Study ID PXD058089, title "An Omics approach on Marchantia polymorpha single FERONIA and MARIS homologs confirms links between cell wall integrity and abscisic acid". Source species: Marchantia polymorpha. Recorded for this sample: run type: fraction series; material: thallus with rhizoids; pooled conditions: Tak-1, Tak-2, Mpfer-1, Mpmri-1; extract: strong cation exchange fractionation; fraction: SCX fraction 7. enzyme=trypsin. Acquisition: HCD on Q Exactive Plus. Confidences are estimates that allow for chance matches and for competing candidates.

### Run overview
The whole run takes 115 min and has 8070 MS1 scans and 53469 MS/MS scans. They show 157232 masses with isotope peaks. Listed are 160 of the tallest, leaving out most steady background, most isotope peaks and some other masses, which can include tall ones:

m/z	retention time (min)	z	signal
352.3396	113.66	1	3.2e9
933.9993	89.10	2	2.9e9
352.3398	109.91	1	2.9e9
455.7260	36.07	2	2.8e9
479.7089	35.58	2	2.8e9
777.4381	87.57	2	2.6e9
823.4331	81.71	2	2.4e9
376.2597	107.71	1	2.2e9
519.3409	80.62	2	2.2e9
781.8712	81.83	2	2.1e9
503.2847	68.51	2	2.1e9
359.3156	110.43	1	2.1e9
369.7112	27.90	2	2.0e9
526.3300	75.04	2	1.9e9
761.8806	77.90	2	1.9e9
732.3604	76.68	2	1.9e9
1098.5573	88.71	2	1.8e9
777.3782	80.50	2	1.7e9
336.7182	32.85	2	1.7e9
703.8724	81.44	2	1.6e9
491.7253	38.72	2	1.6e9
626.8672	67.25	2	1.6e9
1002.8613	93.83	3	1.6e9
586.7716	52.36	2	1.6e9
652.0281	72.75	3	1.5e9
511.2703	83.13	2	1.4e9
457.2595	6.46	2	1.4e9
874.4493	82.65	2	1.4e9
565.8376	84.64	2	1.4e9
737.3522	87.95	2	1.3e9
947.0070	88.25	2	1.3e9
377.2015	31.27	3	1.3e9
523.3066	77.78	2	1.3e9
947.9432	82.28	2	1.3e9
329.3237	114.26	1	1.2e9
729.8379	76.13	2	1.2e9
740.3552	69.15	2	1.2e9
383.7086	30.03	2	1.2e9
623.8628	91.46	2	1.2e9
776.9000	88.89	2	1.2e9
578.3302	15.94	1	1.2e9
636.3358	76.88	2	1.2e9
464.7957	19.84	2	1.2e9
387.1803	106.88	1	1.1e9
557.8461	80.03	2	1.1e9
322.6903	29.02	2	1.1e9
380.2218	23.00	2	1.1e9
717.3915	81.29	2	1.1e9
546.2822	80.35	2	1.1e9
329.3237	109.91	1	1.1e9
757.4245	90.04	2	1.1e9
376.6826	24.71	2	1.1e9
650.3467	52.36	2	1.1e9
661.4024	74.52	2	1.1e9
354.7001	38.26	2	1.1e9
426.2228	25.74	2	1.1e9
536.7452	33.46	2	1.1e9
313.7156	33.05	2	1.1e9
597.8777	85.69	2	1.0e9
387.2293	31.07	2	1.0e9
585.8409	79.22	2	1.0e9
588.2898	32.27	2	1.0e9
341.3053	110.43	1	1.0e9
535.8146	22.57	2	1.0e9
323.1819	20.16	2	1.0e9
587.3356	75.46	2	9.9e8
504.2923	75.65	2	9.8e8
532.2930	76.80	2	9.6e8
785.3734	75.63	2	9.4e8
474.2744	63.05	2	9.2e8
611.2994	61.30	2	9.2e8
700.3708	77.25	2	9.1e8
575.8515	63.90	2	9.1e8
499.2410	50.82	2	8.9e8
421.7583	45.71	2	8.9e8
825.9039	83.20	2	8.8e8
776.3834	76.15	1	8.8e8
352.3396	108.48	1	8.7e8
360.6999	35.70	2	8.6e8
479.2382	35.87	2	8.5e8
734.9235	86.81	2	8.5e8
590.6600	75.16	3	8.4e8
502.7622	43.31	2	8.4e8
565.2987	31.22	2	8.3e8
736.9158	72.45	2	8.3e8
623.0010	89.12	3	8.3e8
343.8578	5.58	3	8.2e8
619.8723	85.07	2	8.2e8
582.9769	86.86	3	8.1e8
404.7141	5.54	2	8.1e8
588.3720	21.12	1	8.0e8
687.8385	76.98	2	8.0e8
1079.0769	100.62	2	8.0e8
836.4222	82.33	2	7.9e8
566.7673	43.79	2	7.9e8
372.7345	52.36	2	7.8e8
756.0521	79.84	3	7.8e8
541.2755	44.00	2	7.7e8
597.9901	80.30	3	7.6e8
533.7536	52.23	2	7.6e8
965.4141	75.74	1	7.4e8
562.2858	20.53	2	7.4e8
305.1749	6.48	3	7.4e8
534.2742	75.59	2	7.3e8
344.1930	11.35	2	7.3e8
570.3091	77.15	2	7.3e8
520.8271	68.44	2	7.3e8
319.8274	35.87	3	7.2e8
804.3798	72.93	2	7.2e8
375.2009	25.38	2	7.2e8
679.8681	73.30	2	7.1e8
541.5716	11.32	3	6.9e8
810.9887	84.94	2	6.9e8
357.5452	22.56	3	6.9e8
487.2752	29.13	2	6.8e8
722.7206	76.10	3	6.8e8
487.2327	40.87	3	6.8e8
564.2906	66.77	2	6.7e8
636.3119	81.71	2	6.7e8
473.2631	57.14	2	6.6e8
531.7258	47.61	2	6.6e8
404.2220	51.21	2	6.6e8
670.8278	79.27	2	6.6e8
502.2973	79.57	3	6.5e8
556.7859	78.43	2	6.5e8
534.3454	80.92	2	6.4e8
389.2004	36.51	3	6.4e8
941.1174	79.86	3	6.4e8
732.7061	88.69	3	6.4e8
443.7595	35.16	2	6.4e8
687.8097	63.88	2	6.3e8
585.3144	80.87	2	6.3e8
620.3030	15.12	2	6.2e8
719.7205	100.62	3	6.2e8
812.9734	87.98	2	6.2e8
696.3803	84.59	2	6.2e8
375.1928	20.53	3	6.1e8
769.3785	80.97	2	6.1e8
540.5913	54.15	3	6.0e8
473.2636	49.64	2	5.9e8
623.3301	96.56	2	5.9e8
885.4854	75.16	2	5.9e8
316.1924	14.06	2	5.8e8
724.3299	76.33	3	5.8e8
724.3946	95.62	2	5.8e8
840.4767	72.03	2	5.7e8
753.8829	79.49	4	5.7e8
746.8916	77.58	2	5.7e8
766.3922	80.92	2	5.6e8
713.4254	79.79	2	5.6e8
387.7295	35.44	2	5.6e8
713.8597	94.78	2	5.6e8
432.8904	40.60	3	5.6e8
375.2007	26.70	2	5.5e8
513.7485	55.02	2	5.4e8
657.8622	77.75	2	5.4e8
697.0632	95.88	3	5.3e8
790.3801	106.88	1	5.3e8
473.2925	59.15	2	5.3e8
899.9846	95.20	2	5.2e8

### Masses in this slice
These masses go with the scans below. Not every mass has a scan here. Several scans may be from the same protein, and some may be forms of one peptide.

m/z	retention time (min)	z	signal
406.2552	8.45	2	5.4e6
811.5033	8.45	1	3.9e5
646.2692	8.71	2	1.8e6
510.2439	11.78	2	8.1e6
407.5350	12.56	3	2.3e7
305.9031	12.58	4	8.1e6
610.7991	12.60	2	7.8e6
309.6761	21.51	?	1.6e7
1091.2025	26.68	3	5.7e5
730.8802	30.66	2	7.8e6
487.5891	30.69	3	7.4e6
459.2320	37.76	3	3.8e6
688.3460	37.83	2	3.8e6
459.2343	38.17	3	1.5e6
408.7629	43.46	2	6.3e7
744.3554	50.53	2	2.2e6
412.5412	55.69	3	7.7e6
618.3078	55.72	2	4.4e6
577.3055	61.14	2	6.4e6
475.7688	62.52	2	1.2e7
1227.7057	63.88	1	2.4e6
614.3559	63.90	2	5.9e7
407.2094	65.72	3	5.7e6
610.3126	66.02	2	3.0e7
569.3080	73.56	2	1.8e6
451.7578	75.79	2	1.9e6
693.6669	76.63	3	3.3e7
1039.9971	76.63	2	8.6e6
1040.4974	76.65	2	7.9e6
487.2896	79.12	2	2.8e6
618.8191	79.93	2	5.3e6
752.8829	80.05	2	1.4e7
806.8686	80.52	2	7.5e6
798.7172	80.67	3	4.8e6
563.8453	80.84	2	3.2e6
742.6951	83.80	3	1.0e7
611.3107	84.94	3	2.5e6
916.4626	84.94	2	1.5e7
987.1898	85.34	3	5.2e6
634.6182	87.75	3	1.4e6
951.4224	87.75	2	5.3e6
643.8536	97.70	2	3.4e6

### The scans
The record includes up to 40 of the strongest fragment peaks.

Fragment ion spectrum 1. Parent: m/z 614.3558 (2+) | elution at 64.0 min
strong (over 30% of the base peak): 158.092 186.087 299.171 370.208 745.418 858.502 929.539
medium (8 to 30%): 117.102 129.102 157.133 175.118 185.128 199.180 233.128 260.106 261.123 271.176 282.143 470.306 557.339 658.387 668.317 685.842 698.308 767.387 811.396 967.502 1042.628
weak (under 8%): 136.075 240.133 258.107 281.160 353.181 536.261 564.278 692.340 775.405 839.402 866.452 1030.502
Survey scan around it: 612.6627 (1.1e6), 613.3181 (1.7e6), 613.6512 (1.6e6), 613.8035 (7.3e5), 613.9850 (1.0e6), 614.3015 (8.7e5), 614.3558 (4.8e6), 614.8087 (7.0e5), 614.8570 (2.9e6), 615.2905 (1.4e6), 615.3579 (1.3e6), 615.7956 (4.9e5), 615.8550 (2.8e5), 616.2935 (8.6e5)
Suggested sequence: NALALSTSPVVR, 0.99
Fragment annotation: 157.133 [int(AL-CO)], 158.092 [a2], 175.118 [y1], 185.128 [int(AL)], 186.087 [b2], 271.176 [a3], 281.160 [b3-H2O], 282.143 [b3-NH3], 299.171 [b3], 353.181 [b4-NH3], 370.208 [b4], 470.306 [y4], 557.339 [y5], 658.387 [y6], 745.418 [y7], 858.502 [y8], 929.539 [y9], 1042.628 [y10]

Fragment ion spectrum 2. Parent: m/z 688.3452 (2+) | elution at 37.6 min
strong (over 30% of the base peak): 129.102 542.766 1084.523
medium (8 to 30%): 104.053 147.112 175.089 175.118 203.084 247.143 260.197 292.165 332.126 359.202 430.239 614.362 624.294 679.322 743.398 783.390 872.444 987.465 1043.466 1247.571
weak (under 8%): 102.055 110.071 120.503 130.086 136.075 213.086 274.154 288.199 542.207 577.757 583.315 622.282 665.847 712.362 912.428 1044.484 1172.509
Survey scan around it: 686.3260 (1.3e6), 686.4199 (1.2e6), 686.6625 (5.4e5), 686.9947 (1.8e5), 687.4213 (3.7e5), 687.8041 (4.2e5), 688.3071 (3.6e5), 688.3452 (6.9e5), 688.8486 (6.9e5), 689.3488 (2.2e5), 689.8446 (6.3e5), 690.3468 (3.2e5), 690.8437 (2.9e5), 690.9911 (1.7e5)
Suggested sequence: KYPDEEAIAPSR, 0.99
Fragment annotation: 102.055 [immonium E], 136.075 [immonium Y], 175.118 [y1], 213.086 [int(PD)], 274.154 [b2-H2O], 292.165 [b2], 359.202 [y3], 430.239 [y4], 542.207 [int(PDEEA)], 542.766 [y10++], 614.362 [y6], 624.294 [y11++], 743.398 [y7], 872.444 [y8], 987.465 [y9], 1084.523 [y10], 1247.571 [y11]

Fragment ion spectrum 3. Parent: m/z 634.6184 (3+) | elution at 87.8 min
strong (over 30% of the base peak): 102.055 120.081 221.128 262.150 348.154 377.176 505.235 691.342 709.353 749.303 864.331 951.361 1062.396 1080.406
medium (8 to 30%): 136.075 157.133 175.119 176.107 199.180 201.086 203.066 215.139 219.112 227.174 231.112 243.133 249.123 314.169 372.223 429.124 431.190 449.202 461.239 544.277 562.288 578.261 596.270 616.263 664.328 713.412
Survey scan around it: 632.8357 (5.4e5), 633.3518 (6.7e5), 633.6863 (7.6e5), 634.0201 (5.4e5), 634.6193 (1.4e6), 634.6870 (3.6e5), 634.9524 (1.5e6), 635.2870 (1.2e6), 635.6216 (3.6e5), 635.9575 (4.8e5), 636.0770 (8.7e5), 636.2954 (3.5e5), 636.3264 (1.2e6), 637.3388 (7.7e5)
Suggested sequence: FTFAELIESDDEQDSR, 0.99
Fragment annotation: 102.055 [immonium E], 120.081 [immonium F], 175.119 [y1], 199.180 [int(LI-CO)], 201.086 [int(AE)], 203.066 [int(SD)], 215.139 [int(EL-CO)], 219.112 [int(FA)], 221.128 [a2], 227.174 [int(LI)], 231.112 [b2-H2O], 243.133 [int(EL)], 249.123 [b2], 262.150 [y2], 314.169 [int(AEL)], 348.154 [int(FAE)], 377.176 [y3], 449.202 [int(TFAE)], 461.239 [int(FAEL)], 505.235 [y4], 578.261 [b5-H2O], 596.270 [b5], 616.263 [y5-H2O], 691.342 [b6-H2O], 709.353 [b6], 749.303 [y6], 864.331 [y7], 951.361 [y8], 1062.396 [y9-H2O], 1080.406 [y9]

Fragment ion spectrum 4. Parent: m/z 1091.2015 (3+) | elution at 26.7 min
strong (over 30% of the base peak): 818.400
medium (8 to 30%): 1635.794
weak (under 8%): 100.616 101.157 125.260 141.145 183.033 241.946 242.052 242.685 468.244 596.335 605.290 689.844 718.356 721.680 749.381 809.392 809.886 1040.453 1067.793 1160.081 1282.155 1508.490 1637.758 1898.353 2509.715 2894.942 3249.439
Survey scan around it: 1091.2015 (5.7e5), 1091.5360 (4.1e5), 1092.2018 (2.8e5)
Suggested sequence: not identified

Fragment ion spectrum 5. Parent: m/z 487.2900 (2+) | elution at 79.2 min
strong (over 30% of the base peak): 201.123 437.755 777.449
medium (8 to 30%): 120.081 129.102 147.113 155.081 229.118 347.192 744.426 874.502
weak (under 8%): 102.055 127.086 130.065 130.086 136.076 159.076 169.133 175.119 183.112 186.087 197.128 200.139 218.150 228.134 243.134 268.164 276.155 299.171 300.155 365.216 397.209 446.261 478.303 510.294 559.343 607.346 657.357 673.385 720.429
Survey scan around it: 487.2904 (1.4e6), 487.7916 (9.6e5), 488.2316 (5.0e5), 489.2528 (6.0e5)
Suggested sequence: VPGLEIFAK, 0.99
Fragment annotation: 102.055 [immonium E], 120.081 [immonium F], 127.086 [int(PG-CO)], 129.102 [y1-H2O], 130.086 [y1-NH3], 147.113 [y1], 155.081 [int(PG)], 169.133 [a2], 197.128 [b2], 200.139 [y2-H2O], 201.123 [y2-NH3], 218.150 [y2], 243.134 [int(LE)], 268.164 [int(PGL)], 300.155 [int(GLE)], 365.216 [y3], 397.209 [int(PGLE)], 437.755 [y8++], 478.303 [y4], 510.294 [int(PGLEI)], 607.346 [y5], 657.357 [int(PGLEIF)], 720.429 [y6], 777.449 [y7], 874.502 [y8]

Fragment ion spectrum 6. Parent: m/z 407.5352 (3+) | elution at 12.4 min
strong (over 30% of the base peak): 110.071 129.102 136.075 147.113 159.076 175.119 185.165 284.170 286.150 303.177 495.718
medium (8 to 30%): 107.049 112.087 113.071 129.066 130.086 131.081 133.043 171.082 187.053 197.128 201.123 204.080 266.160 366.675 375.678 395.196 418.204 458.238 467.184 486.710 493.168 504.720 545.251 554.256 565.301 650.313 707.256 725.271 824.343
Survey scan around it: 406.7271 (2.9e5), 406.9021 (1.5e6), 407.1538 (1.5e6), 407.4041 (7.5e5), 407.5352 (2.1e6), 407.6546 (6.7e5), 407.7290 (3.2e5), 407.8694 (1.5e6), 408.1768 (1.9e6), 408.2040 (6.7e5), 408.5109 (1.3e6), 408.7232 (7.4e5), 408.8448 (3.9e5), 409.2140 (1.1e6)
Suggested sequence: LVEEHDVDHK, 0.99
Fragment annotation: 110.071 [immonium H], 129.102 [y1-H2O], 130.086 [y1-NH3], 147.113 [y1], 185.165 [a2], 266.160 [y2-H2O], 284.170 [y2], 366.675 [y6-H2O++], 375.678 [y6++], 467.184 [int(HDVD)], 495.718 [y8-H2O++], 504.720 [y8++], 545.251 [y9-H2O++], 554.256 [y9++]

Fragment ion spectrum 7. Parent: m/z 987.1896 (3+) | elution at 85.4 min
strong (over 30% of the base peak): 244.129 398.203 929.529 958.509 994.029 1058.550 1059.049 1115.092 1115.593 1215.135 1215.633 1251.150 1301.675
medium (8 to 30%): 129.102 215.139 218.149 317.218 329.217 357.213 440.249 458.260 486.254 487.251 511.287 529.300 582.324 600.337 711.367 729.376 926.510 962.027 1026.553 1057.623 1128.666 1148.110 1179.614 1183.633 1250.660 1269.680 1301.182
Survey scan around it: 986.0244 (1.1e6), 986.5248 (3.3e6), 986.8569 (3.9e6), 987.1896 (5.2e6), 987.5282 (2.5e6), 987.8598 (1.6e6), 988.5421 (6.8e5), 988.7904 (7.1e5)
Suggested sequence: SGVITAAELEAGM[Oxidation]ENLNLAKPLTTAEVAK at M+2, 0.99
Fragment annotation: 129.102 [y1-H2O], 215.139 [int(IT)], 218.149 [y2], 244.129 [b3], 317.218 [y3], 329.217 [a4], 357.213 [b4], 440.249 [b5-H2O], 458.260 [b5], 511.287 [b6-H2O], 529.300 [b6], 582.324 [b7-H2O], 600.337 [b7], 711.367 [b8-H2O], 729.376 [b8], 926.510 [y18-CH4SO++], 929.529 [y9], 958.509 [y18++], 962.027 [y19-CH4SO++], 994.029 [y19++], 1026.553 [y20-CH4SO++], 1057.623 [y10], 1058.550 [y20++], 1059.049 [y20++ iso1], 1115.092 [y21++], 1115.593 [y21++ iso1], 1128.666 [y11], 1179.614 [y22++], 1215.135 [y23++], 1215.633 [y23++ iso1], 1250.660 [y24++], 1301.182 [y25++], 1301.675 [y25++ iso1]

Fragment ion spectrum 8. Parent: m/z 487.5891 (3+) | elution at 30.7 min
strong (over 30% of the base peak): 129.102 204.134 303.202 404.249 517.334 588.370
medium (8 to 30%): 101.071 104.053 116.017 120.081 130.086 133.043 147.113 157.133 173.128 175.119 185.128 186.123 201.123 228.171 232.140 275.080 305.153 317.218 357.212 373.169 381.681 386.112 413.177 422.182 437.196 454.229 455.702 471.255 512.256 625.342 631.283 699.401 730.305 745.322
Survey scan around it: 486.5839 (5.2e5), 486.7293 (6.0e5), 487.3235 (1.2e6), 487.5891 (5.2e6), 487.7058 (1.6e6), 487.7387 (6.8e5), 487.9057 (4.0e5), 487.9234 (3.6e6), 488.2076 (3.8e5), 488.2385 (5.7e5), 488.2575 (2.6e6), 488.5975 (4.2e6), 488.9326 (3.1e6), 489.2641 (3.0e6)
Suggested sequence: KVENC[Carbamidomethyl]NQAISIGK, 0.99
Fragment annotation: 101.071 [immonium Q], 129.102 [y1-H2O], 130.086 [y1-NH3], 133.043 [immonium C(cam)], 147.113 [y1], 157.133 [int(AI-CO)], 173.128 [int(IS-CO)], 185.128 [int(AI)], 186.123 [y2-H2O], 201.123 [int(IS)], 204.134 [y2], 228.171 [b2], 275.080 [int(NC[Carbamidomethyl])], 317.218 [y3], 357.212 [b3], 373.169 [b6++], 404.249 [y4], 437.196 [b7++], 454.229 [b4-NH3], 471.255 [b4], 517.334 [y5], 588.370 [y6], 631.283 [b5], 699.401 [y7-NH3], 745.322 [b6]

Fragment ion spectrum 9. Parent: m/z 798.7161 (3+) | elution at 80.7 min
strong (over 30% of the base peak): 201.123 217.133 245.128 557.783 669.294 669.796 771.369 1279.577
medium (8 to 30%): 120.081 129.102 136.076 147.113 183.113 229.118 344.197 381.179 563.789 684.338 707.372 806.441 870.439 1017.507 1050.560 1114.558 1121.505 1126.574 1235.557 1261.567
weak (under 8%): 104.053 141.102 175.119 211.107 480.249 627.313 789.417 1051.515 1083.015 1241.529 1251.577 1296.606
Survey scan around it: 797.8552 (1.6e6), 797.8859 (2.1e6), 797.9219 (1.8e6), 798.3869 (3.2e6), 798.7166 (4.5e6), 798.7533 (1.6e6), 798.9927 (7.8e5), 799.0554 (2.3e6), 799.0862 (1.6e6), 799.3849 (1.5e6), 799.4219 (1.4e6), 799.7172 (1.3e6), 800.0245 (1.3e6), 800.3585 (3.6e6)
Suggested sequence: EVLYDRTEDGTPFVSGFVM[Oxidation]SK at M+1, 0.99
Fragment annotation: 104.053 [immonium M], 120.081 [immonium F], 129.102 [y1-H2O], 136.076 [immonium Y], 147.113 [y1], 201.123 [a2], 211.107 [b2-H2O], 217.133 [int(PF-CO)], 229.118 [b2], 245.128 [int(PF)], 344.197 [int(PFV)], 381.179 [y3], 480.249 [y4], 557.783 [y10++], 627.313 [y5], 684.338 [y6], 707.372 [y7-CH4SO], 771.369 [y7], 806.441 [y8-CH4SO], 870.439 [y8], 1017.507 [y9], 1050.560 [y10-CH4SO], 1083.015 [y19++], 1114.558 [y10], 1121.505 [b9], 1251.577 [a11], 1261.567 [b11-H2O], 1279.577 [b11]

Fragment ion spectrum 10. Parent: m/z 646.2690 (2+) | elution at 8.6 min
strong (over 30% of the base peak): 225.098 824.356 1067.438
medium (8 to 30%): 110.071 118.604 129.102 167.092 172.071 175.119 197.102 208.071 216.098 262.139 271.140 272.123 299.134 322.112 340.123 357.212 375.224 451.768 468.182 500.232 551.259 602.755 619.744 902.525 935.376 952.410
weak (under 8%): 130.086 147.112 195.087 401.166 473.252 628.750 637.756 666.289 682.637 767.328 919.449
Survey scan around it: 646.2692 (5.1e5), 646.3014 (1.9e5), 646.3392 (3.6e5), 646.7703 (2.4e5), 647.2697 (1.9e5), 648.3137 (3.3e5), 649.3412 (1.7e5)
Suggested sequence: SHDQGTDSMSAR, 0.99
Fragment annotation: 110.071 [immonium H], 175.119 [y1], 197.102 [a2], 225.098 [b2], 322.112 [b3-H2O], 340.123 [b3], 468.182 [b4], 551.259 [y5], 602.755 [y11++], 637.756 [prec-NH3++], 666.289 [y6], 767.328 [y7], 824.356 [y8], 935.376 [y9-NH3], 952.410 [y9], 1067.438 [y10]

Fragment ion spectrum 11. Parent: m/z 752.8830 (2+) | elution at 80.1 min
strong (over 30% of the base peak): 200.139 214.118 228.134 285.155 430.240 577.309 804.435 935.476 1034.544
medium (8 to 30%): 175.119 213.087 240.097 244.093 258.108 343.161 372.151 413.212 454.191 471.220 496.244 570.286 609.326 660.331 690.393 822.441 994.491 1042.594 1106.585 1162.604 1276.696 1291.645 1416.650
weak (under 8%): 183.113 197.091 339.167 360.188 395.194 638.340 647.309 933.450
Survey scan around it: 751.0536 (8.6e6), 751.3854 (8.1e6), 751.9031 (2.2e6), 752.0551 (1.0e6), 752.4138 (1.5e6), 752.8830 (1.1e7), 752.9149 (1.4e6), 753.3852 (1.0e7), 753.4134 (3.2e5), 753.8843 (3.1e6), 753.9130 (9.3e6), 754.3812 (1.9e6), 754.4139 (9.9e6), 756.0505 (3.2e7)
Suggested sequence: VNEQVMNLFPSAR, 0.99
Fragment annotation: 175.119 [y1], 197.091 [b2-NH3], 214.118 [b2], 240.097 [int(EQ-H2O)], 244.093 [int(NE)], 258.108 [int(EQ)], 343.161 [b3], 372.151 [int(NEQ)], 413.212 [y4-NH3], 430.240 [y4], 454.191 [b4-NH3], 471.220 [b4], 570.286 [b5], 577.309 [y5], 690.393 [y6], 804.435 [y7], 935.476 [y8], 1034.544 [y9], 1162.604 [y10], 1291.645 [y11]
Probable co-eluting peptide: NLGIGNLNVITTM[Oxidation]K (2+), giving 228.134 [b2], 285.155 [b3], 395.194 [y3], 496.244 [y4], 609.326 [y5], 822.441 [y7], 1106.585 [y10], 1276.696 [y12]

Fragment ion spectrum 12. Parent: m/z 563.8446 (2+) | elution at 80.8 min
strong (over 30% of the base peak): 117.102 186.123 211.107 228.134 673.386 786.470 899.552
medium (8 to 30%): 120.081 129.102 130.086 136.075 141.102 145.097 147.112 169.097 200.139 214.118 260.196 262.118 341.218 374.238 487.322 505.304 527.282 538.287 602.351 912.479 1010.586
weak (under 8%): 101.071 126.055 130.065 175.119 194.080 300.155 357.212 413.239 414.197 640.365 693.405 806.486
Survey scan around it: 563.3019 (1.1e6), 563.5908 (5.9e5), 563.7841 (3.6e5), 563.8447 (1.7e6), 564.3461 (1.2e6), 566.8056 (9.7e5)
Suggested sequence: VQLLADINLK, 0.99
Fragment annotation: 101.071 [immonium Q], 129.102 [y1-H2O], 130.086 [y1-NH3], 147.112 [y1], 200.139 [a2], 211.107 [b2-NH3], 228.134 [b2], 260.196 [y2], 300.155 [int(LAD)], 341.218 [b3], 357.212 [y3-NH3], 374.238 [y3], 413.239 [int(LLAD)], 414.197 [int(ADIN)], 487.322 [y4], 505.304 [y9-H2O++], 602.351 [y5], 640.365 [b6], 673.386 [y6], 786.470 [y7], 899.552 [y8], 1010.586 [y9-NH3]

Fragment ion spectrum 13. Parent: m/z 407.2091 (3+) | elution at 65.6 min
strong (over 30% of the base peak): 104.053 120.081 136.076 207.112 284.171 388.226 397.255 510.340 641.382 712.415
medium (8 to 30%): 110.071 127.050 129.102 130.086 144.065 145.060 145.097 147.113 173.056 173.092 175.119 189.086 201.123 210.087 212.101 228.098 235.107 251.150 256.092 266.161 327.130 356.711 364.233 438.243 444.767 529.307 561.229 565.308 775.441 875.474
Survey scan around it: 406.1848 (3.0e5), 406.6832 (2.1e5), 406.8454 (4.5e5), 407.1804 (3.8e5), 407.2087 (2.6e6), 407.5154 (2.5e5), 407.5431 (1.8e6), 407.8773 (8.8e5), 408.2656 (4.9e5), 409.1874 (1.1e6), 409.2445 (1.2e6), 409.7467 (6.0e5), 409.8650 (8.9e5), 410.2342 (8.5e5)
Suggested sequence: DGTAYAMLLHK, 0.99
Fragment annotation: 104.053 [immonium M], 110.071 [immonium H], 129.102 [y1-H2O], 130.086 [y1-NH3], 136.076 [immonium Y], 145.060 [a2], 145.097 [int(TA-CO)], 147.113 [y1], 173.056 [b2], 173.092 [int(TA)], 207.112 [int(AY-CO)], 235.107 [int(AY)], 251.150 [int(LH)], 256.092 [b3-H2O], 266.161 [y2-H2O], 284.171 [y2], 327.130 [b4-H2O], 356.711 [y6++], 364.233 [int(LLH)], 397.255 [y3], 438.243 [y7++], 510.340 [y4], 561.229 [b6-H2O], 641.382 [y5], 712.415 [y6], 875.474 [y7]

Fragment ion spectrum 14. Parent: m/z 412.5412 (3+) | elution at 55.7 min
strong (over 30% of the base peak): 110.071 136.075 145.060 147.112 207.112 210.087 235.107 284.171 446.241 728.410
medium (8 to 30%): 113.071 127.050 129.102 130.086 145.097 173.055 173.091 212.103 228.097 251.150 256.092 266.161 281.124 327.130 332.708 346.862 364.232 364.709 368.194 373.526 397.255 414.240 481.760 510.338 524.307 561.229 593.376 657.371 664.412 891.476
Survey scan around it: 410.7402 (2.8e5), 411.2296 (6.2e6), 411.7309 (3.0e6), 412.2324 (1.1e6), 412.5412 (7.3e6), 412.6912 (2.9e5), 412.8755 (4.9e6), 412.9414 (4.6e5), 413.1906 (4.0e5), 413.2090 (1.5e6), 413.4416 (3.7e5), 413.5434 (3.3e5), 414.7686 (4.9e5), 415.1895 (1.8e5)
Against scan 13, the neutral mass is about 16.00 Da heavier. Shared peaks include scan 13's b2, y1, y2, y3 and y4. Shifted by that mass, divided by the ion's charge: that scan's y5 to 657.371, y6 to 728.410, y6++ to 364.709, y7 to 891.476, y7++ to 446.241.
Suggested sequence: DGTAYAM[Oxidation]LLHK, 0.99
Fragment annotation: 110.071 [immonium H], 129.102 [y1-H2O], 130.086 [y1-NH3], 136.075 [immonium Y], 145.060 [a2], 145.097 [int(TA-CO)], 147.112 [y1], 173.055 [b2], 173.091 [int(TA)], 207.112 [int(AY-CO)], 235.107 [int(AY)], 251.150 [int(LH)], 256.092 [b3-H2O], 266.161 [y2-H2O], 284.171 [y2], 327.130 [b4-H2O], 332.708 [y6-CH4SO++], 364.232 [int(LLH)], 364.709 [y6++], 397.255 [y3], 414.240 [y7-CH4SO++], 446.241 [y7++], 481.760 [y8++], 510.338 [y4], 561.229 [b6-H2O], 593.376 [y5-CH4SO], 657.371 [y5], 664.412 [y6-CH4SO], 728.410 [y6], 891.476 [y7]

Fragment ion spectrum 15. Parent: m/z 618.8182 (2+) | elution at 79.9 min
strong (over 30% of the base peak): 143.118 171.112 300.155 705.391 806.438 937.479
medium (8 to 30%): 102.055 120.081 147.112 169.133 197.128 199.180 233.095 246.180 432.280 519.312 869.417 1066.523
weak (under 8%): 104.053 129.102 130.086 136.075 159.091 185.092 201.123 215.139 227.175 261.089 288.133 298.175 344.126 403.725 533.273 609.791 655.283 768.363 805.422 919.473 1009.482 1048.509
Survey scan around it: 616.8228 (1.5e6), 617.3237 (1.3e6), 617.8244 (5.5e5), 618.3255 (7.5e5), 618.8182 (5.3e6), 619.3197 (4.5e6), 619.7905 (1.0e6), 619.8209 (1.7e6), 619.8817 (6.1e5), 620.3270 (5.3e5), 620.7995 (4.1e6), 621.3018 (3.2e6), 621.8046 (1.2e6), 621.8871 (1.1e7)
Suggested sequence: GLEMTWSSVVK, 0.99
Fragment annotation: 102.055 [immonium E], 104.053 [immonium M], 129.102 [y1-H2O], 130.086 [y1-NH3], 143.118 [a2], 147.112 [y1], 159.091 [immonium W], 171.112 [b2], 233.095 [int(MT)], 246.180 [y2], 261.089 [int(EM)], 288.133 [int(TW)], 300.155 [b3], 403.725 [y7++], 432.280 [y4], 519.312 [y5], 705.391 [y6], 806.438 [y7], 919.473 [y8-H2O], 937.479 [y8], 1048.509 [y9-H2O], 1066.523 [y9]

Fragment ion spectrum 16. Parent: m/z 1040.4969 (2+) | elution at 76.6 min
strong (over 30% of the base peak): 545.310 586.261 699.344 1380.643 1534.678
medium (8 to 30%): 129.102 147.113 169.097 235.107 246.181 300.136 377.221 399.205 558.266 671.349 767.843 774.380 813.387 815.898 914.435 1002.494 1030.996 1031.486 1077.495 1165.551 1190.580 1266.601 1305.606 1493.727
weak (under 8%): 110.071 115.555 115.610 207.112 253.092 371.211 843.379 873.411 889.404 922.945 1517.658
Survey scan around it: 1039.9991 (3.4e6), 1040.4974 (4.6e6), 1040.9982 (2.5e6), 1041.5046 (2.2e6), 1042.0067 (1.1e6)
Suggested sequence: AYVDHINTYLDNDPAMVK at M+1, 0.99
Fragment annotation: 110.071 [immonium H], 129.102 [y1-H2O], 147.113 [y1], 169.097 [int(PA)], 207.112 [a2], 235.107 [b2], 246.181 [y2], 253.092 [int(DH)], 300.136 [int(PAM)], 377.221 [y3], 399.205 [int(PAMV)], 545.310 [y5], 558.266 [a5], 586.261 [b5], 671.349 [a6], 699.344 [b6], 767.843 [b13++], 774.380 [y7], 813.387 [b7], 815.898 [y14++], 843.379 [b15-NH3++], 873.411 [y15++], 889.404 [y8], 914.435 [b8], 922.945 [y16++], 1002.494 [y9], 1030.996 [prec-H2O++], 1031.486 [prec-NH3++], 1077.495 [b9], 1165.551 [y10], 1190.580 [b10], 1266.601 [y11], 1305.606 [b11], 1380.643 [y12], 1493.727 [y13], 1517.658 [b13-NH3], 1534.678 [b13]

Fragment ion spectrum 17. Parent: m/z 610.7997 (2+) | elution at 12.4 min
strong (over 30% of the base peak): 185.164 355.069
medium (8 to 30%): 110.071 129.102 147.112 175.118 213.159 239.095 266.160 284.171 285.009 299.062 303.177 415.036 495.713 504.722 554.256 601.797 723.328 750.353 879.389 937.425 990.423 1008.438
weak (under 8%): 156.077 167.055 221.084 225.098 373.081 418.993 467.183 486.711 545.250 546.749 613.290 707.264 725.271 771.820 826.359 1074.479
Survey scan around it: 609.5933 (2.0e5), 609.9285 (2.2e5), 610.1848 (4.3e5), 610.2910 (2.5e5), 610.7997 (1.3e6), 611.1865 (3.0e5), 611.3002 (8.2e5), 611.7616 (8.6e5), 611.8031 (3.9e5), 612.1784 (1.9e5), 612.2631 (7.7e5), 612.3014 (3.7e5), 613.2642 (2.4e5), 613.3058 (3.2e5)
The same neutral mass as scan 6, at another charge and at about the same time. The peaks in common include scan 6's y1, y2, y8++ and y9++.
Suggested sequence: LVEEHDVDHK, 0.99
Fragment annotation: 110.071 [immonium H], 129.102 [y1-H2O], 147.112 [y1], 185.164 [a2], 213.159 [b2], 266.160 [y2-H2O], 284.171 [y2], 495.713 [y8-H2O++], 504.722 [y8++], 545.250 [y9-H2O++], 554.256 [y9++], 601.797 [prec-H2O++], 613.290 [y5], 723.328 [b6], 750.353 [y6], 879.389 [y7], 937.425 [b8], 990.423 [y8-H2O], 1008.438 [y8], 1074.479 [b9]

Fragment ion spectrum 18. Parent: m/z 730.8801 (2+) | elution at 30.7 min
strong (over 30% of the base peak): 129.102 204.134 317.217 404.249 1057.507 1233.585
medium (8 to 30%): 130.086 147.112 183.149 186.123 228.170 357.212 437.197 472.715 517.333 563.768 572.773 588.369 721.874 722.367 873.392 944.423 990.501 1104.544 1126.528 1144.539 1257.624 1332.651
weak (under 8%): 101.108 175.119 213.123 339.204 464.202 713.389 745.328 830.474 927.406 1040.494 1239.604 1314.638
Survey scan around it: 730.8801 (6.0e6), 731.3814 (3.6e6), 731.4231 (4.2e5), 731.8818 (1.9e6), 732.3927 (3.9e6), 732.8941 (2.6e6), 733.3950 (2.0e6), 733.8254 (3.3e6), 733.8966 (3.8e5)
Same neutral mass as scan 8, in a different charge state and at about the same time. The peaks in common include scan 8's b6, b7++, y1, y2, y3, y4, y5 and y6.
Suggested sequence: KVENC[Carbamidomethyl]NQAISIGK, 0.99
Fragment annotation: 101.108 [a1], 129.102 [y1-H2O], 130.086 [y1-NH3], 147.112 [y1], 186.123 [y2-H2O], 204.134 [y2], 228.170 [b2], 317.217 [y3], 339.204 [b3-H2O], 357.212 [b3], 404.249 [y4], 437.197 [b7++], 464.202 [b8-NH3++], 472.715 [b8++], 517.333 [y5], 563.768 [b10-H2O++], 572.773 [b10++], 588.369 [y6], 721.874 [prec-H2O++], 722.367 [prec-NH3++], 745.328 [b6], 830.474 [y8], 873.392 [b7], 944.423 [b8], 990.501 [y9], 1057.507 [b9], 1104.544 [y10], 1126.528 [b10-H2O], 1144.539 [b10], 1233.585 [y11], 1239.604 [b11-H2O], 1257.624 [b11], 1314.638 [b12], 1332.651 [y12]

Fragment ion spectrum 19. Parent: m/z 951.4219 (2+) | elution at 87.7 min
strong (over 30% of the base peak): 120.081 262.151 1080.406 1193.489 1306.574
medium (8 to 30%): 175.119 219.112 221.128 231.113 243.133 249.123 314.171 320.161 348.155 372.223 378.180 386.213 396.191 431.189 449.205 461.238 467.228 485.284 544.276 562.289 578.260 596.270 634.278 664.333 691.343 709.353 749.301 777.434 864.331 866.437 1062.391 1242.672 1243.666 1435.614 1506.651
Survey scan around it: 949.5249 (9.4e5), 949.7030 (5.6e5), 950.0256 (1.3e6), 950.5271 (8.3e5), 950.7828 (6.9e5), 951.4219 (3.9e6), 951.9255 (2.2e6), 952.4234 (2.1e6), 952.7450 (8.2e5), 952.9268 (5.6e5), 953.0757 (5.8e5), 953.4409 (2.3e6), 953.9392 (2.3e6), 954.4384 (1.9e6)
Same neutral mass as scan 3, at another charge and at about the same time. The peaks in common include scan 3's b2, b5, b6, y1, y2, y6, y7 and y9.
Suggested sequence: FTFAELIESDDEQDSR, 0.99
Fragment annotation: 120.081 [immonium F], 175.119 [y1], 219.112 [int(FA)], 221.128 [a2], 231.113 [b2-H2O], 243.133 [int(EL)], 249.123 [b2], 262.151 [y2], 314.171 [int(AEL)], 320.161 [int(TFA)], 348.155 [int(FAE)], 378.180 [b3-H2O], 396.191 [b3], 449.205 [int(TFAE)], 461.238 [int(FAEL)], 467.228 [b4], 578.260 [b5-H2O], 596.270 [b5], 634.278 [y5], 691.343 [b6-H2O], 709.353 [b6], 749.301 [y6], 864.331 [y7], 1062.391 [y9-H2O], 1080.406 [y9], 1193.489 [y10], 1306.574 [y11], 1435.614 [y12], 1506.651 [y13]

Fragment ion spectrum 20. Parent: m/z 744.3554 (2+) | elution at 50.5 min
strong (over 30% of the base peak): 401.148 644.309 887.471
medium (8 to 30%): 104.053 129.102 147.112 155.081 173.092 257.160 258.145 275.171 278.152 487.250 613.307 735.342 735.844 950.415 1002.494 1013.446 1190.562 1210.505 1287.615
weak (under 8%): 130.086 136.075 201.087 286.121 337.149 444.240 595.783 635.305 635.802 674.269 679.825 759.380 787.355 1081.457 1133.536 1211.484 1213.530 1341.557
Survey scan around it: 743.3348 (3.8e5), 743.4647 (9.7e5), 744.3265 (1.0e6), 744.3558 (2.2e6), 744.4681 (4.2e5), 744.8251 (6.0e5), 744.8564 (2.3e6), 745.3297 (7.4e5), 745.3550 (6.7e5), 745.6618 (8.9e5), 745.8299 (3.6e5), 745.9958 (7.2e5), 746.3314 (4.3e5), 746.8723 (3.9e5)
Suggested sequence: EAPGMDPFRPDQK, 0.90
Fragment annotation: 104.053 [immonium M], 129.102 [y1-H2O], 130.086 [y1-NH3], 147.112 [y1], 155.081 [int(PG)], 173.092 [a2], 201.087 [b2], 257.160 [y2-H2O], 258.145 [y2-NH3], 275.171 [y2], 286.121 [int(PGM)], 337.149 [b4-H2O], 401.148 [int(PGMD)], 444.240 [y7++], 487.250 [y4], 595.783 [y10++], 613.307 [int(PFRPD)], 635.305 [y11-H2O++], 635.802 [y11-NH3++], 644.309 [y11++], 679.825 [y12++], 735.342 [prec-H2O++], 735.844 [prec-H2O++ iso1], 887.471 [y7], 1002.494 [y8], 1133.536 [y9], 1190.562 [y10], 1213.530 [b11], 1287.615 [y11]

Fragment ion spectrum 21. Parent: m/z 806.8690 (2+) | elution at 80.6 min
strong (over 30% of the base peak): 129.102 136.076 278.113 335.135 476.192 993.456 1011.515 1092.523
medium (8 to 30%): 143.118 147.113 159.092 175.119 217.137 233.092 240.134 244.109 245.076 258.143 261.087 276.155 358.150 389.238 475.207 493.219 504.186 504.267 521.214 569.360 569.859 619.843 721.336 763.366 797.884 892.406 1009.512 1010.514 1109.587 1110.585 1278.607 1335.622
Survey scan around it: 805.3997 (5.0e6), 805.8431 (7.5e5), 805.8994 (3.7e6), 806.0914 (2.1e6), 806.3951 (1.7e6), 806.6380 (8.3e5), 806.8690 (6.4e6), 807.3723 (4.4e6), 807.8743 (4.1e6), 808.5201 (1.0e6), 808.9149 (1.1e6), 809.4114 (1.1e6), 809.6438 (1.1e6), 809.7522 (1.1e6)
Suggested sequence: YNGWVTEMQDIEK, 0.99
Fragment annotation: 129.102 [y1-H2O], 136.076 [immonium Y], 147.113 [y1], 159.092 [immonium W], 244.109 [int(GW)], 258.143 [y2-H2O], 261.087 [b2-NH3], 276.155 [y2], 278.113 [b2], 335.135 [b3], 358.150 [int(NGW)], 389.238 [y3], 493.219 [a4], 504.186 [b4-NH3], 504.267 [y4], 521.214 [b4], 721.336 [b6], 763.366 [y6], 892.406 [y7], 993.456 [y8], 1092.523 [y9], 1278.607 [y10], 1335.622 [y11]

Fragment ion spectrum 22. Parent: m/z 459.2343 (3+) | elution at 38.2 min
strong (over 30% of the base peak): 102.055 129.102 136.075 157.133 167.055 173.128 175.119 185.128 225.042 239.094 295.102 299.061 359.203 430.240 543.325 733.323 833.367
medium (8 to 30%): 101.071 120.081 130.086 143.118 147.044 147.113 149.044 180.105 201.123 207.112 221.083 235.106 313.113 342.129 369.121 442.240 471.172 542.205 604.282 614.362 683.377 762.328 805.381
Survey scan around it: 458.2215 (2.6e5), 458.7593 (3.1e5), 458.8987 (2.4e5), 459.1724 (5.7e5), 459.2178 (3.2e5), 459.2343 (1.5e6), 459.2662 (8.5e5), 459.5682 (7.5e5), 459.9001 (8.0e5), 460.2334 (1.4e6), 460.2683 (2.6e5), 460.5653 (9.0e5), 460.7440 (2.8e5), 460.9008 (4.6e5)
Same neutral mass as scan 2, at another charge. Shared peaks include scan 2's y1, y3, y4 and y6.
Suggested sequence: KYPDEEAIAPSR, 0.90
Fragment annotation: 102.055 [immonium E], 136.075 [immonium Y], 175.119 [y1], 180.105 [y3++], 207.112 [y4-NH3++], 342.129 [int(PDE)], 359.203 [y3], 430.240 [y4], 471.172 [int(PDEE)], 542.205 [int(PDEEA)], 543.325 [y5], 614.362 [y6], 762.328 [b6], 833.367 [b7]

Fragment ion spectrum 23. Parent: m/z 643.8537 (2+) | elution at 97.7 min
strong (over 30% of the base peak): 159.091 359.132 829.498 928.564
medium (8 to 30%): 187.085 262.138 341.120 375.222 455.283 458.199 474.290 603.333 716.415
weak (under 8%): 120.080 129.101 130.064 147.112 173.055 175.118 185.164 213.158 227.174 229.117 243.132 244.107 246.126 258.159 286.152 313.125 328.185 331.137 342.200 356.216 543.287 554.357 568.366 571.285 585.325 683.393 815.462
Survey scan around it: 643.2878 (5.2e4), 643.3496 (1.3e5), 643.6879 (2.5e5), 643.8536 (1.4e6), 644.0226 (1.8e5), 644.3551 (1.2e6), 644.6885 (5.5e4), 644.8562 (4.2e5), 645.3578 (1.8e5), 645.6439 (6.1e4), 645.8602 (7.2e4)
Suggested sequence: DGWVLLEVLDK, 0.99
Fragment annotation: 129.101 [y1-H2O], 147.112 [y1], 159.091 [immonium W], 173.055 [b2], 185.164 [int(VL-CO)], 213.158 [int(VL)], 227.174 [int(LL)], 229.117 [int(EV)], 243.132 [int(LE)], 244.107 [int(GW)], 258.159 [int(WV-CO)], 262.138 [y2], 286.152 [int(WV)], 328.185 [int(VLD)], 331.137 [a3], 341.120 [b3-H2O], 342.200 [int(LEV)], 356.216 [int(LLE)], 359.132 [b3], 375.222 [y3], 455.283 [int(VLLE)], 458.199 [b4], 474.290 [y4], 543.287 [a5], 571.285 [b5], 585.325 [y5-H2O], 603.333 [y5], 716.415 [y6], 829.498 [y7], 928.564 [y8]

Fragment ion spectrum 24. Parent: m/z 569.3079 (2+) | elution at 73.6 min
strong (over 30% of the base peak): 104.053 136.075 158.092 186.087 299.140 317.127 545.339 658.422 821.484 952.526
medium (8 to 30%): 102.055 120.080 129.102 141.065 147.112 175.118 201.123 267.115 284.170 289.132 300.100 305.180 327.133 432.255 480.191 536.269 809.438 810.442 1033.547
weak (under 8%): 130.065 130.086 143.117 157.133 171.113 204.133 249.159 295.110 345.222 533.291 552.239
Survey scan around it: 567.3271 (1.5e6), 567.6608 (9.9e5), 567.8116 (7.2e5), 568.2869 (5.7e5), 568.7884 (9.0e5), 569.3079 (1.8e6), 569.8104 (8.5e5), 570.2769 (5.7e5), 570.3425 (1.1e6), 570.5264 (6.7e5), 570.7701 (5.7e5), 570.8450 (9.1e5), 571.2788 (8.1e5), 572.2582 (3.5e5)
Suggested sequence: NAMYIISVAR, 0.99
Fragment annotation: 104.053 [immonium M], 136.075 [immonium Y], 143.117 [int(VA-CO)], 158.092 [a2], 171.113 [int(VA)], 175.118 [y1], 186.087 [b2], 201.123 [int(IS)], 267.115 [int(MY-CO)], 289.132 [a3], 295.110 [int(MY)], 300.100 [b3-NH3], 317.127 [b3], 345.222 [y3], 432.255 [y4], 480.191 [b4], 545.339 [y5], 658.422 [y6], 821.484 [y7], 952.526 [y8]

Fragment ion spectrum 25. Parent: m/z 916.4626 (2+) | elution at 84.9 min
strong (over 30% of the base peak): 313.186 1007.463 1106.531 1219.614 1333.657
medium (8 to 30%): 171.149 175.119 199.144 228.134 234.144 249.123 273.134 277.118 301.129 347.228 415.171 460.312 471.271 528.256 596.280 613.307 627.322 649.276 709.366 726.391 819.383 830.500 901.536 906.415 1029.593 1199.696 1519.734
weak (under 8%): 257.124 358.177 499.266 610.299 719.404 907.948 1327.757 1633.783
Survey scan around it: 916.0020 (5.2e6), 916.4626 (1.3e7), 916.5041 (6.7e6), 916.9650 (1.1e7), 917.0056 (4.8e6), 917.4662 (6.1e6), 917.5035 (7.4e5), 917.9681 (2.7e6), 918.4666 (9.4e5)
Suggested sequence: VVNWNIVTSGLTEEDR, 0.99
Fragment annotation: 171.149 [a2], 175.119 [y1], 199.144 [b2], 228.134 [int(NI)], 273.134 [int(NW-CO)], 301.129 [int(NW)], 313.186 [b3], 415.171 [int(NWN)], 471.271 [a4], 499.266 [b4], 528.256 [int(NWNI)], 596.280 [b5-NH3], 613.307 [b5], 649.276 [y5], 709.366 [b6-NH3], 726.391 [b6], 819.383 [y7], 906.415 [y8], 907.948 [prec-NH3++], 1007.463 [y9], 1106.531 [y10], 1219.614 [y11], 1333.657 [y12], 1519.734 [y13], 1633.783 [y14]
Probable co-eluting peptide: EFVQQGLQAGELAIISK (2+), giving 234.144 [y2], 277.118 [b2], 347.228 [y3], 460.312 [y4], 830.500 [y8], 901.536 [y9], 1029.593 [y10], 1199.696 [y12], 1327.757 [y13]

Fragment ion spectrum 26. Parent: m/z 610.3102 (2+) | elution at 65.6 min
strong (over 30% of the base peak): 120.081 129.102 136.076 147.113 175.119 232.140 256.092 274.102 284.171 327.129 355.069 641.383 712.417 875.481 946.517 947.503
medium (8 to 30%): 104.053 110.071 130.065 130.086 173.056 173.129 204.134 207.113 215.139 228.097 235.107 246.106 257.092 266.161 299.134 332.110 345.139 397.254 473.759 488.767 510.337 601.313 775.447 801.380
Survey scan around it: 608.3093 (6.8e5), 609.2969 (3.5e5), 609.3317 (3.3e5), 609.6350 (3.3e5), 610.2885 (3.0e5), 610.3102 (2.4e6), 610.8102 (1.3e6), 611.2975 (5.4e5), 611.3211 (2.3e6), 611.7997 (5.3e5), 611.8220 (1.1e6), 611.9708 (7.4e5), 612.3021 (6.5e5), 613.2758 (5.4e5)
Same neutral mass as scan 13, at another charge and at about the same time. The peaks in common include scan 13's b2, y1, y2, y3, y4, y5, y6 and y7.
Suggested sequence: DGTAYAMLLHK, 0.99
Fragment annotation: 104.053 [immonium M], 110.071 [immonium H], 129.102 [y1-H2O], 130.086 [y1-NH3], 136.076 [immonium Y], 147.113 [y1], 173.056 [b2], 207.113 [int(AY-CO)], 235.107 [int(AY)], 246.106 [a3], 256.092 [b3-H2O], 266.161 [y2-H2O], 274.102 [b3], 284.171 [y2], 327.129 [b4-H2O], 345.139 [b4], 397.254 [y3], 473.759 [y8++], 510.337 [y4], 641.383 [y5], 712.417 [y6], 875.481 [y7], 946.517 [y8]

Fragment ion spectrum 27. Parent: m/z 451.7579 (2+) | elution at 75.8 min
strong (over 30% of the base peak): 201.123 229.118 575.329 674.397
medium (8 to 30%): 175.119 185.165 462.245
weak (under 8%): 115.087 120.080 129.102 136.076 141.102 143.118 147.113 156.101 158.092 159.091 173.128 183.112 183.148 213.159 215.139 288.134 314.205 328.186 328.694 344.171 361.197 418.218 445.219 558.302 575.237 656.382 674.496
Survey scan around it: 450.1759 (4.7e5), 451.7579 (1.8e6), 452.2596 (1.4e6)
Suggested sequence: DIVITWR, 0.99
Fragment annotation: 158.092 [y1-NH3], 159.091 [immonium W], 175.119 [y1], 185.165 [int(IV-CO)], 201.123 [a2], 213.159 [int(IV)], 215.139 [int(IT)], 229.118 [b2], 288.134 [int(TW)], 314.205 [int(VIT)], 328.186 [b3], 328.694 [y5-H2O++], 344.171 [y2-NH3], 361.197 [y2], 445.219 [y3-NH3], 462.245 [y3], 558.302 [y4-NH3], 575.329 [y4], 656.382 [y5-H2O], 674.397 [y5]

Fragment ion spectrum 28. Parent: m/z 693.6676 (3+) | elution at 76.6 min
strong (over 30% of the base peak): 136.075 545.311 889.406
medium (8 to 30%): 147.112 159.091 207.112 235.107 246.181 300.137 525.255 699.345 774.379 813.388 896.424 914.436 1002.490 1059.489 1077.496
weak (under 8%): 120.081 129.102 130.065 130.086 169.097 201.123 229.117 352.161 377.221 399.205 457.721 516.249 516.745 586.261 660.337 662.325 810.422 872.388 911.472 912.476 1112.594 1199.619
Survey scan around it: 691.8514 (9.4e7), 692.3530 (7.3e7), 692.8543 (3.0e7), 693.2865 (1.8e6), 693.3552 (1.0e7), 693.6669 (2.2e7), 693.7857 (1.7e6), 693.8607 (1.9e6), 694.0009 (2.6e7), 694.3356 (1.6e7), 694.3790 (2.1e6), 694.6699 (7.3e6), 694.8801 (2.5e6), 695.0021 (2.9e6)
Suggested sequence: AYVDHINTYLDNDPAMVK, 0.99
Fragment annotation: 129.102 [y1-H2O], 130.086 [y1-NH3], 136.075 [immonium Y], 147.112 [y1], 169.097 [int(PA)], 201.123 [int(LD-CO)], 207.112 [a2], 229.117 [int(LD)], 235.107 [b2], 246.181 [y2], 300.137 [int(PAM)], 352.161 [int(VDH)], 377.221 [y3], 399.205 [int(PAMV)], 457.721 [b8++], 545.311 [y5], 586.261 [b5], 660.337 [y6], 699.345 [b6], 774.379 [y7], 813.388 [b7], 872.388 [y8-NH3], 889.406 [y8], 896.424 [b8-H2O], 914.436 [b8], 1002.490 [y9], 1059.489 [b9-H2O], 1077.496 [b9]

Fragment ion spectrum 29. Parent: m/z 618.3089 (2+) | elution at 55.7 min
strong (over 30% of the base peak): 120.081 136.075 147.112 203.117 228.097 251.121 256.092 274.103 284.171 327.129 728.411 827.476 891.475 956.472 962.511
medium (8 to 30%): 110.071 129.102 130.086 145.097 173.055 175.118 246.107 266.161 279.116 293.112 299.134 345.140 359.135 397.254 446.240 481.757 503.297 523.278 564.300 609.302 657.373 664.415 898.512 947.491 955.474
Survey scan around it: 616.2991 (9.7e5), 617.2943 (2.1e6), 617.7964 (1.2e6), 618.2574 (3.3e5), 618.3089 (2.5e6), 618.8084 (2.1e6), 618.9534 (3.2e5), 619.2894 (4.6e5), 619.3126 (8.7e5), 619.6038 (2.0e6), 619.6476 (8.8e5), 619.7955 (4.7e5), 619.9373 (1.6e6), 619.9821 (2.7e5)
The same neutral mass as scan 14, at another charge and at about the same time. Shared peaks include that scan's y1, y2, y3, y5, y6, y7, y7++ and y8++.
Suggested sequence: DGTAYAM[Oxidation]LLHK, 0.99
Fragment annotation: 110.071 [immonium H], 129.102 [y1-H2O], 130.086 [y1-NH3], 136.075 [immonium Y], 147.112 [y1], 173.055 [b2], 246.107 [a3], 256.092 [b3-H2O], 266.161 [y2-H2O], 274.103 [b3], 284.171 [y2], 327.129 [b4-H2O], 345.140 [b4], 397.254 [y3], 446.240 [y7++], 481.757 [y8++], 523.278 [y9-H2O++], 609.302 [prec-H2O++], 657.373 [y5], 664.415 [y6-CH4SO], 728.411 [y6], 827.476 [y7-CH4SO], 891.475 [y7], 898.512 [y8-CH4SO], 962.511 [y8]

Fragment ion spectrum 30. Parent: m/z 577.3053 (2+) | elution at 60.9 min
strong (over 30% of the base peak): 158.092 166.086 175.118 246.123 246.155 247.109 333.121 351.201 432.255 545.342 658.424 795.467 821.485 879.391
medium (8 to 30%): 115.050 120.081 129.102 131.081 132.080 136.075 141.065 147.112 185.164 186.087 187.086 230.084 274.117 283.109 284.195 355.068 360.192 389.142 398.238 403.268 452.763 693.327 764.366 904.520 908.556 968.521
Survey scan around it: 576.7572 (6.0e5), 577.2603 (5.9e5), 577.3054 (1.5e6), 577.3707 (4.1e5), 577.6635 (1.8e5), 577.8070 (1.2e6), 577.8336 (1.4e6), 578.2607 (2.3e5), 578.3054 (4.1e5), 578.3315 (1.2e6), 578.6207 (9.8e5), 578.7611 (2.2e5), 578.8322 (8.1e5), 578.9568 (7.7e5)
Against scan 24, the neutral mass is about 15.99 Da heavier. Recurring here: that scan's b2, y1, y4, y5, y6 and y7. Moved by the same mass: that scan's b3 to 333.121, y8 to 968.521.
Suggested sequence: NAM[Oxidation]YIISVAR, 0.99
Fragment annotation: 136.075 [immonium Y], 158.092 [a2], 175.118 [y1], 186.087 [b2], 246.155 [y2], 333.121 [b3], 432.255 [y4], 545.342 [y5], 658.424 [y6], 821.485 [y7], 904.520 [y8-CH4SO], 968.521 [y8]

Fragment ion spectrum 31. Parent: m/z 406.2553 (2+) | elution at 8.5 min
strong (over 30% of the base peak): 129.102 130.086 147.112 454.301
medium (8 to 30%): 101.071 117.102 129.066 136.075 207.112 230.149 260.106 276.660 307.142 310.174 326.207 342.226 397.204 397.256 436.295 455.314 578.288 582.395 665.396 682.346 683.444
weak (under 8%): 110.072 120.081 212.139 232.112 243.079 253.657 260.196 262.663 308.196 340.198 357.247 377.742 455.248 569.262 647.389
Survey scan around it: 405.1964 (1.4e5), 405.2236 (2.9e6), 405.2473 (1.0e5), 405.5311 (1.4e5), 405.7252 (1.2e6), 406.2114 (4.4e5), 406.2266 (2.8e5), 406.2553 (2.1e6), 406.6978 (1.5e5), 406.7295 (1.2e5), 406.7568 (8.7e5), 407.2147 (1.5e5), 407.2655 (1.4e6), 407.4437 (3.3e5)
Suggested sequence: GATKPPIK, 0.99
Fragment annotation: 101.071 [a2], 129.066 [b2], 129.102 [y1-H2O], 130.086 [y1-NH3], 147.112 [y1], 212.139 [int(TK-H2O)], 230.149 [int(TK)], 260.196 [y2], 276.660 [b6++], 308.196 [int(PPI)], 340.198 [b4-H2O], 342.226 [y6++], 357.247 [y3], 377.742 [y7++], 454.301 [y4], 582.395 [y5], 647.389 [b7-H2O], 665.396 [b7], 683.444 [y6]

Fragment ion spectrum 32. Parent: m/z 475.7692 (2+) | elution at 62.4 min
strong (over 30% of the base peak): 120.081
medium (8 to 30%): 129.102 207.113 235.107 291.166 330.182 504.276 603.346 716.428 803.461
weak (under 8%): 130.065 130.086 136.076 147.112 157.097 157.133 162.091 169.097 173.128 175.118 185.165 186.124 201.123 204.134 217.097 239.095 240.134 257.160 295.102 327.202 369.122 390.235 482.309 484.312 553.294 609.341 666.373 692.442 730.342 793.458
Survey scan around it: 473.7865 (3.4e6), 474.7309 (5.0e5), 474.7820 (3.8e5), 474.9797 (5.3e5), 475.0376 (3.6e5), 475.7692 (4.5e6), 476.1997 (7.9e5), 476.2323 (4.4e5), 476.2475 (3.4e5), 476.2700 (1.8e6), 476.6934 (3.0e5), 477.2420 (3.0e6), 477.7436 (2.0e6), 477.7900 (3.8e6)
Suggested sequence: FSLVNVSGK, 0.99
Fragment annotation: 120.081 [immonium F], 129.102 [y1-H2O], 130.086 [y1-NH3], 147.112 [y1], 173.128 [int(SL-CO)], 186.124 [y2-H2O], 201.123 [int(SL)], 204.134 [y2], 207.113 [a2], 217.097 [b2-H2O], 235.107 [b2], 291.166 [y3], 327.202 [int(LVN)], 330.182 [b3-H2O], 390.235 [y4], 504.276 [y5], 603.346 [y6], 716.428 [y7], 803.461 [y8]

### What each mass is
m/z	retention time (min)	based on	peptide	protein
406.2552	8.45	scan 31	GATKPPIK	Calponin-homology (CH) domain-containing protein (A0AAF6AUV8)
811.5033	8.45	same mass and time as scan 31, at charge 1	GATKPPIK	Calponin-homology (CH) domain-containing protein (A0AAF6AUV8)
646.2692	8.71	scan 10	SHDQGTDSMSAR	Fungal lipase-type domain-containing protein (A0A176W9C8)
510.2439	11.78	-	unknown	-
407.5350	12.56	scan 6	LVEEHDVDHK	Calponin-homology (CH) domain-containing protein (A0AAF6AUV8)
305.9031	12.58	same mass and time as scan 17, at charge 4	LVEEHDVDHK	Calponin-homology (CH) domain-containing protein (A0AAF6AUV8)
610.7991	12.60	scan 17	LVEEHDVDHK	Calponin-homology (CH) domain-containing protein (A0AAF6AUV8)
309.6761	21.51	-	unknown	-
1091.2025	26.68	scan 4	unknown	-
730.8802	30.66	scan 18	KVENC[Carbamidomethyl]NQAISIGK	Calponin-homology (CH) domain-containing protein (A0AAF6AUV8)
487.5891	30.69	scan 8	KVENC[Carbamidomethyl]NQAISIGK	Calponin-homology (CH) domain-containing protein (A0AAF6AUV8)
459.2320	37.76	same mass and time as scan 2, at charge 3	KYPDEEAIAPSR	Fungal lipase-type domain-containing protein (A0A176W9C8)
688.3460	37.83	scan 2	KYPDEEAIAPSR	Fungal lipase-type domain-containing protein (A0A176W9C8)
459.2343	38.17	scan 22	KYPDEEAIAPSR	Fungal lipase-type domain-containing protein (A0A176W9C8)
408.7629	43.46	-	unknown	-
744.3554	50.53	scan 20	EAPGMDPFRPDQK	Zeta-carotene desaturase (A0AAF6BI68)
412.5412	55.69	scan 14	DGTAYAM[Oxidation]LLHK	Calponin-homology (CH) domain-containing protein (A0AAF6AUV8)
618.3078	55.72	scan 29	DGTAYAM[Oxidation]LLHK	Calponin-homology (CH) domain-containing protein (A0AAF6AUV8)
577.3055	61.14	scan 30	NAM[Oxidation]YIISVAR	Calponin-homology (CH) domain-containing protein (A0AAF6AUV8)
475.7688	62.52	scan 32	FSLVNVSGK	Calponin-homology (CH) domain-containing protein (A0AAF6AUV8)
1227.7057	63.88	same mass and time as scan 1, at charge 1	NALALSTSPVVR	Zeta-carotene desaturase (A0AAF6BI68)
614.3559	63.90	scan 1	NALALSTSPVVR	Zeta-carotene desaturase (A0AAF6BI68)
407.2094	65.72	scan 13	DGTAYAMLLHK	Calponin-homology (CH) domain-containing protein (A0AAF6AUV8)
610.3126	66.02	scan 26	DGTAYAMLLHK	Calponin-homology (CH) domain-containing protein (A0AAF6AUV8)
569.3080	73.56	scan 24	NAMYIISVAR	Calponin-homology (CH) domain-containing protein (A0AAF6AUV8)
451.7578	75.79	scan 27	DIVITWR	Fungal lipase-type domain-containing protein (A0A176W9C8)
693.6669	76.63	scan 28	AYVDHINTYLDNDPAMVK	Calponin-homology (CH) domain-containing protein (A0AAF6AUV8)
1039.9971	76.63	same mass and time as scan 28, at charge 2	AYVDHINTYLDNDPAMVK	Calponin-homology (CH) domain-containing protein (A0AAF6AUV8)
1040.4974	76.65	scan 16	AYVDHINTYLDNDPAMVK at M+1	Calponin-homology (CH) domain-containing protein (A0AAF6AUV8)
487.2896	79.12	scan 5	VPGLEIFAK	Fungal lipase-type domain-containing protein (A0A176W9C8)
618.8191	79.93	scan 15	GLEMTWSSVVK	Zeta-carotene desaturase (A0AAF6BI68)
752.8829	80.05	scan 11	VNEQVMNLFPSAR	Zeta-carotene desaturase (A0AAF6BI68)
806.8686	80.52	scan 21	YNGWVTEMQDIEK	Zeta-carotene desaturase (A0AAF6BI68)
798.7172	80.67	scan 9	EVLYDRTEDGTPFVSGFVM[Oxidation]SK at M+1	Zeta-carotene desaturase (A0AAF6BI68)
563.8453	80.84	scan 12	VQLLADINLK	Calponin-homology (CH) domain-containing protein (A0AAF6AUV8)
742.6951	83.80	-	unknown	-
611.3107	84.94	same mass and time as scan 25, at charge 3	VVNWNIVTSGLTEEDR	Calponin-homology (CH) domain-containing protein (A0AAF6AUV8)
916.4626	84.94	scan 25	VVNWNIVTSGLTEEDR	Calponin-homology (CH) domain-containing protein (A0AAF6AUV8)
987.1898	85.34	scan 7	SGVITAAELEAGM[Oxidation]ENLNLAKPLTTAEVAK at M+2	Calponin-homology (CH) domain-containing protein (A0AAF6AUV8)
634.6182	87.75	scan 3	FTFAELIESDDEQDSR	Calponin-homology (CH) domain-containing protein (A0AAF6AUV8)
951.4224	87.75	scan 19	FTFAELIESDDEQDSR	Calponin-homology (CH) domain-containing protein (A0AAF6AUV8)
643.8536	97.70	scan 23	DGWVLLEVLDK	Calponin-homology (CH) domain-containing protein (A0AAF6AUV8)

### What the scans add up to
- Scans 1, 9, 11, 15, 20 and 21: 6 peptides of Zeta-carotene desaturase (Mp_5g14090, A0AAF6BI68). These scans cover residues 220-231, 339-359, 412-424, 490-513 and 521-533 of its 608 residues.
- Scans 2, 5, 10, 22 and 27: 4 peptides of Fungal lipase-type domain-containing protein (AXG93_3036s1290, A0A176W9C8). These scans cover residues 44-55, 84-95, 342-348 and 598-606 of its 760 residues.
- Scans 3, 6, 7, 8, 12, 13, 14, 16, 17, 18, 19, 23, 24, 25, 26, 28, 29, 30, 31 and 32: 12 peptides of Calponin-homology (CH) domain-containing protein (Mp_1g27470, A0AAF6AUV8). These scans cover residues 38-76, 126-143, 236-245, 298-308, 378-393, 419-429, 439-446, 451-463, 467-475, 558-573 and 576-585 of its 702 residues.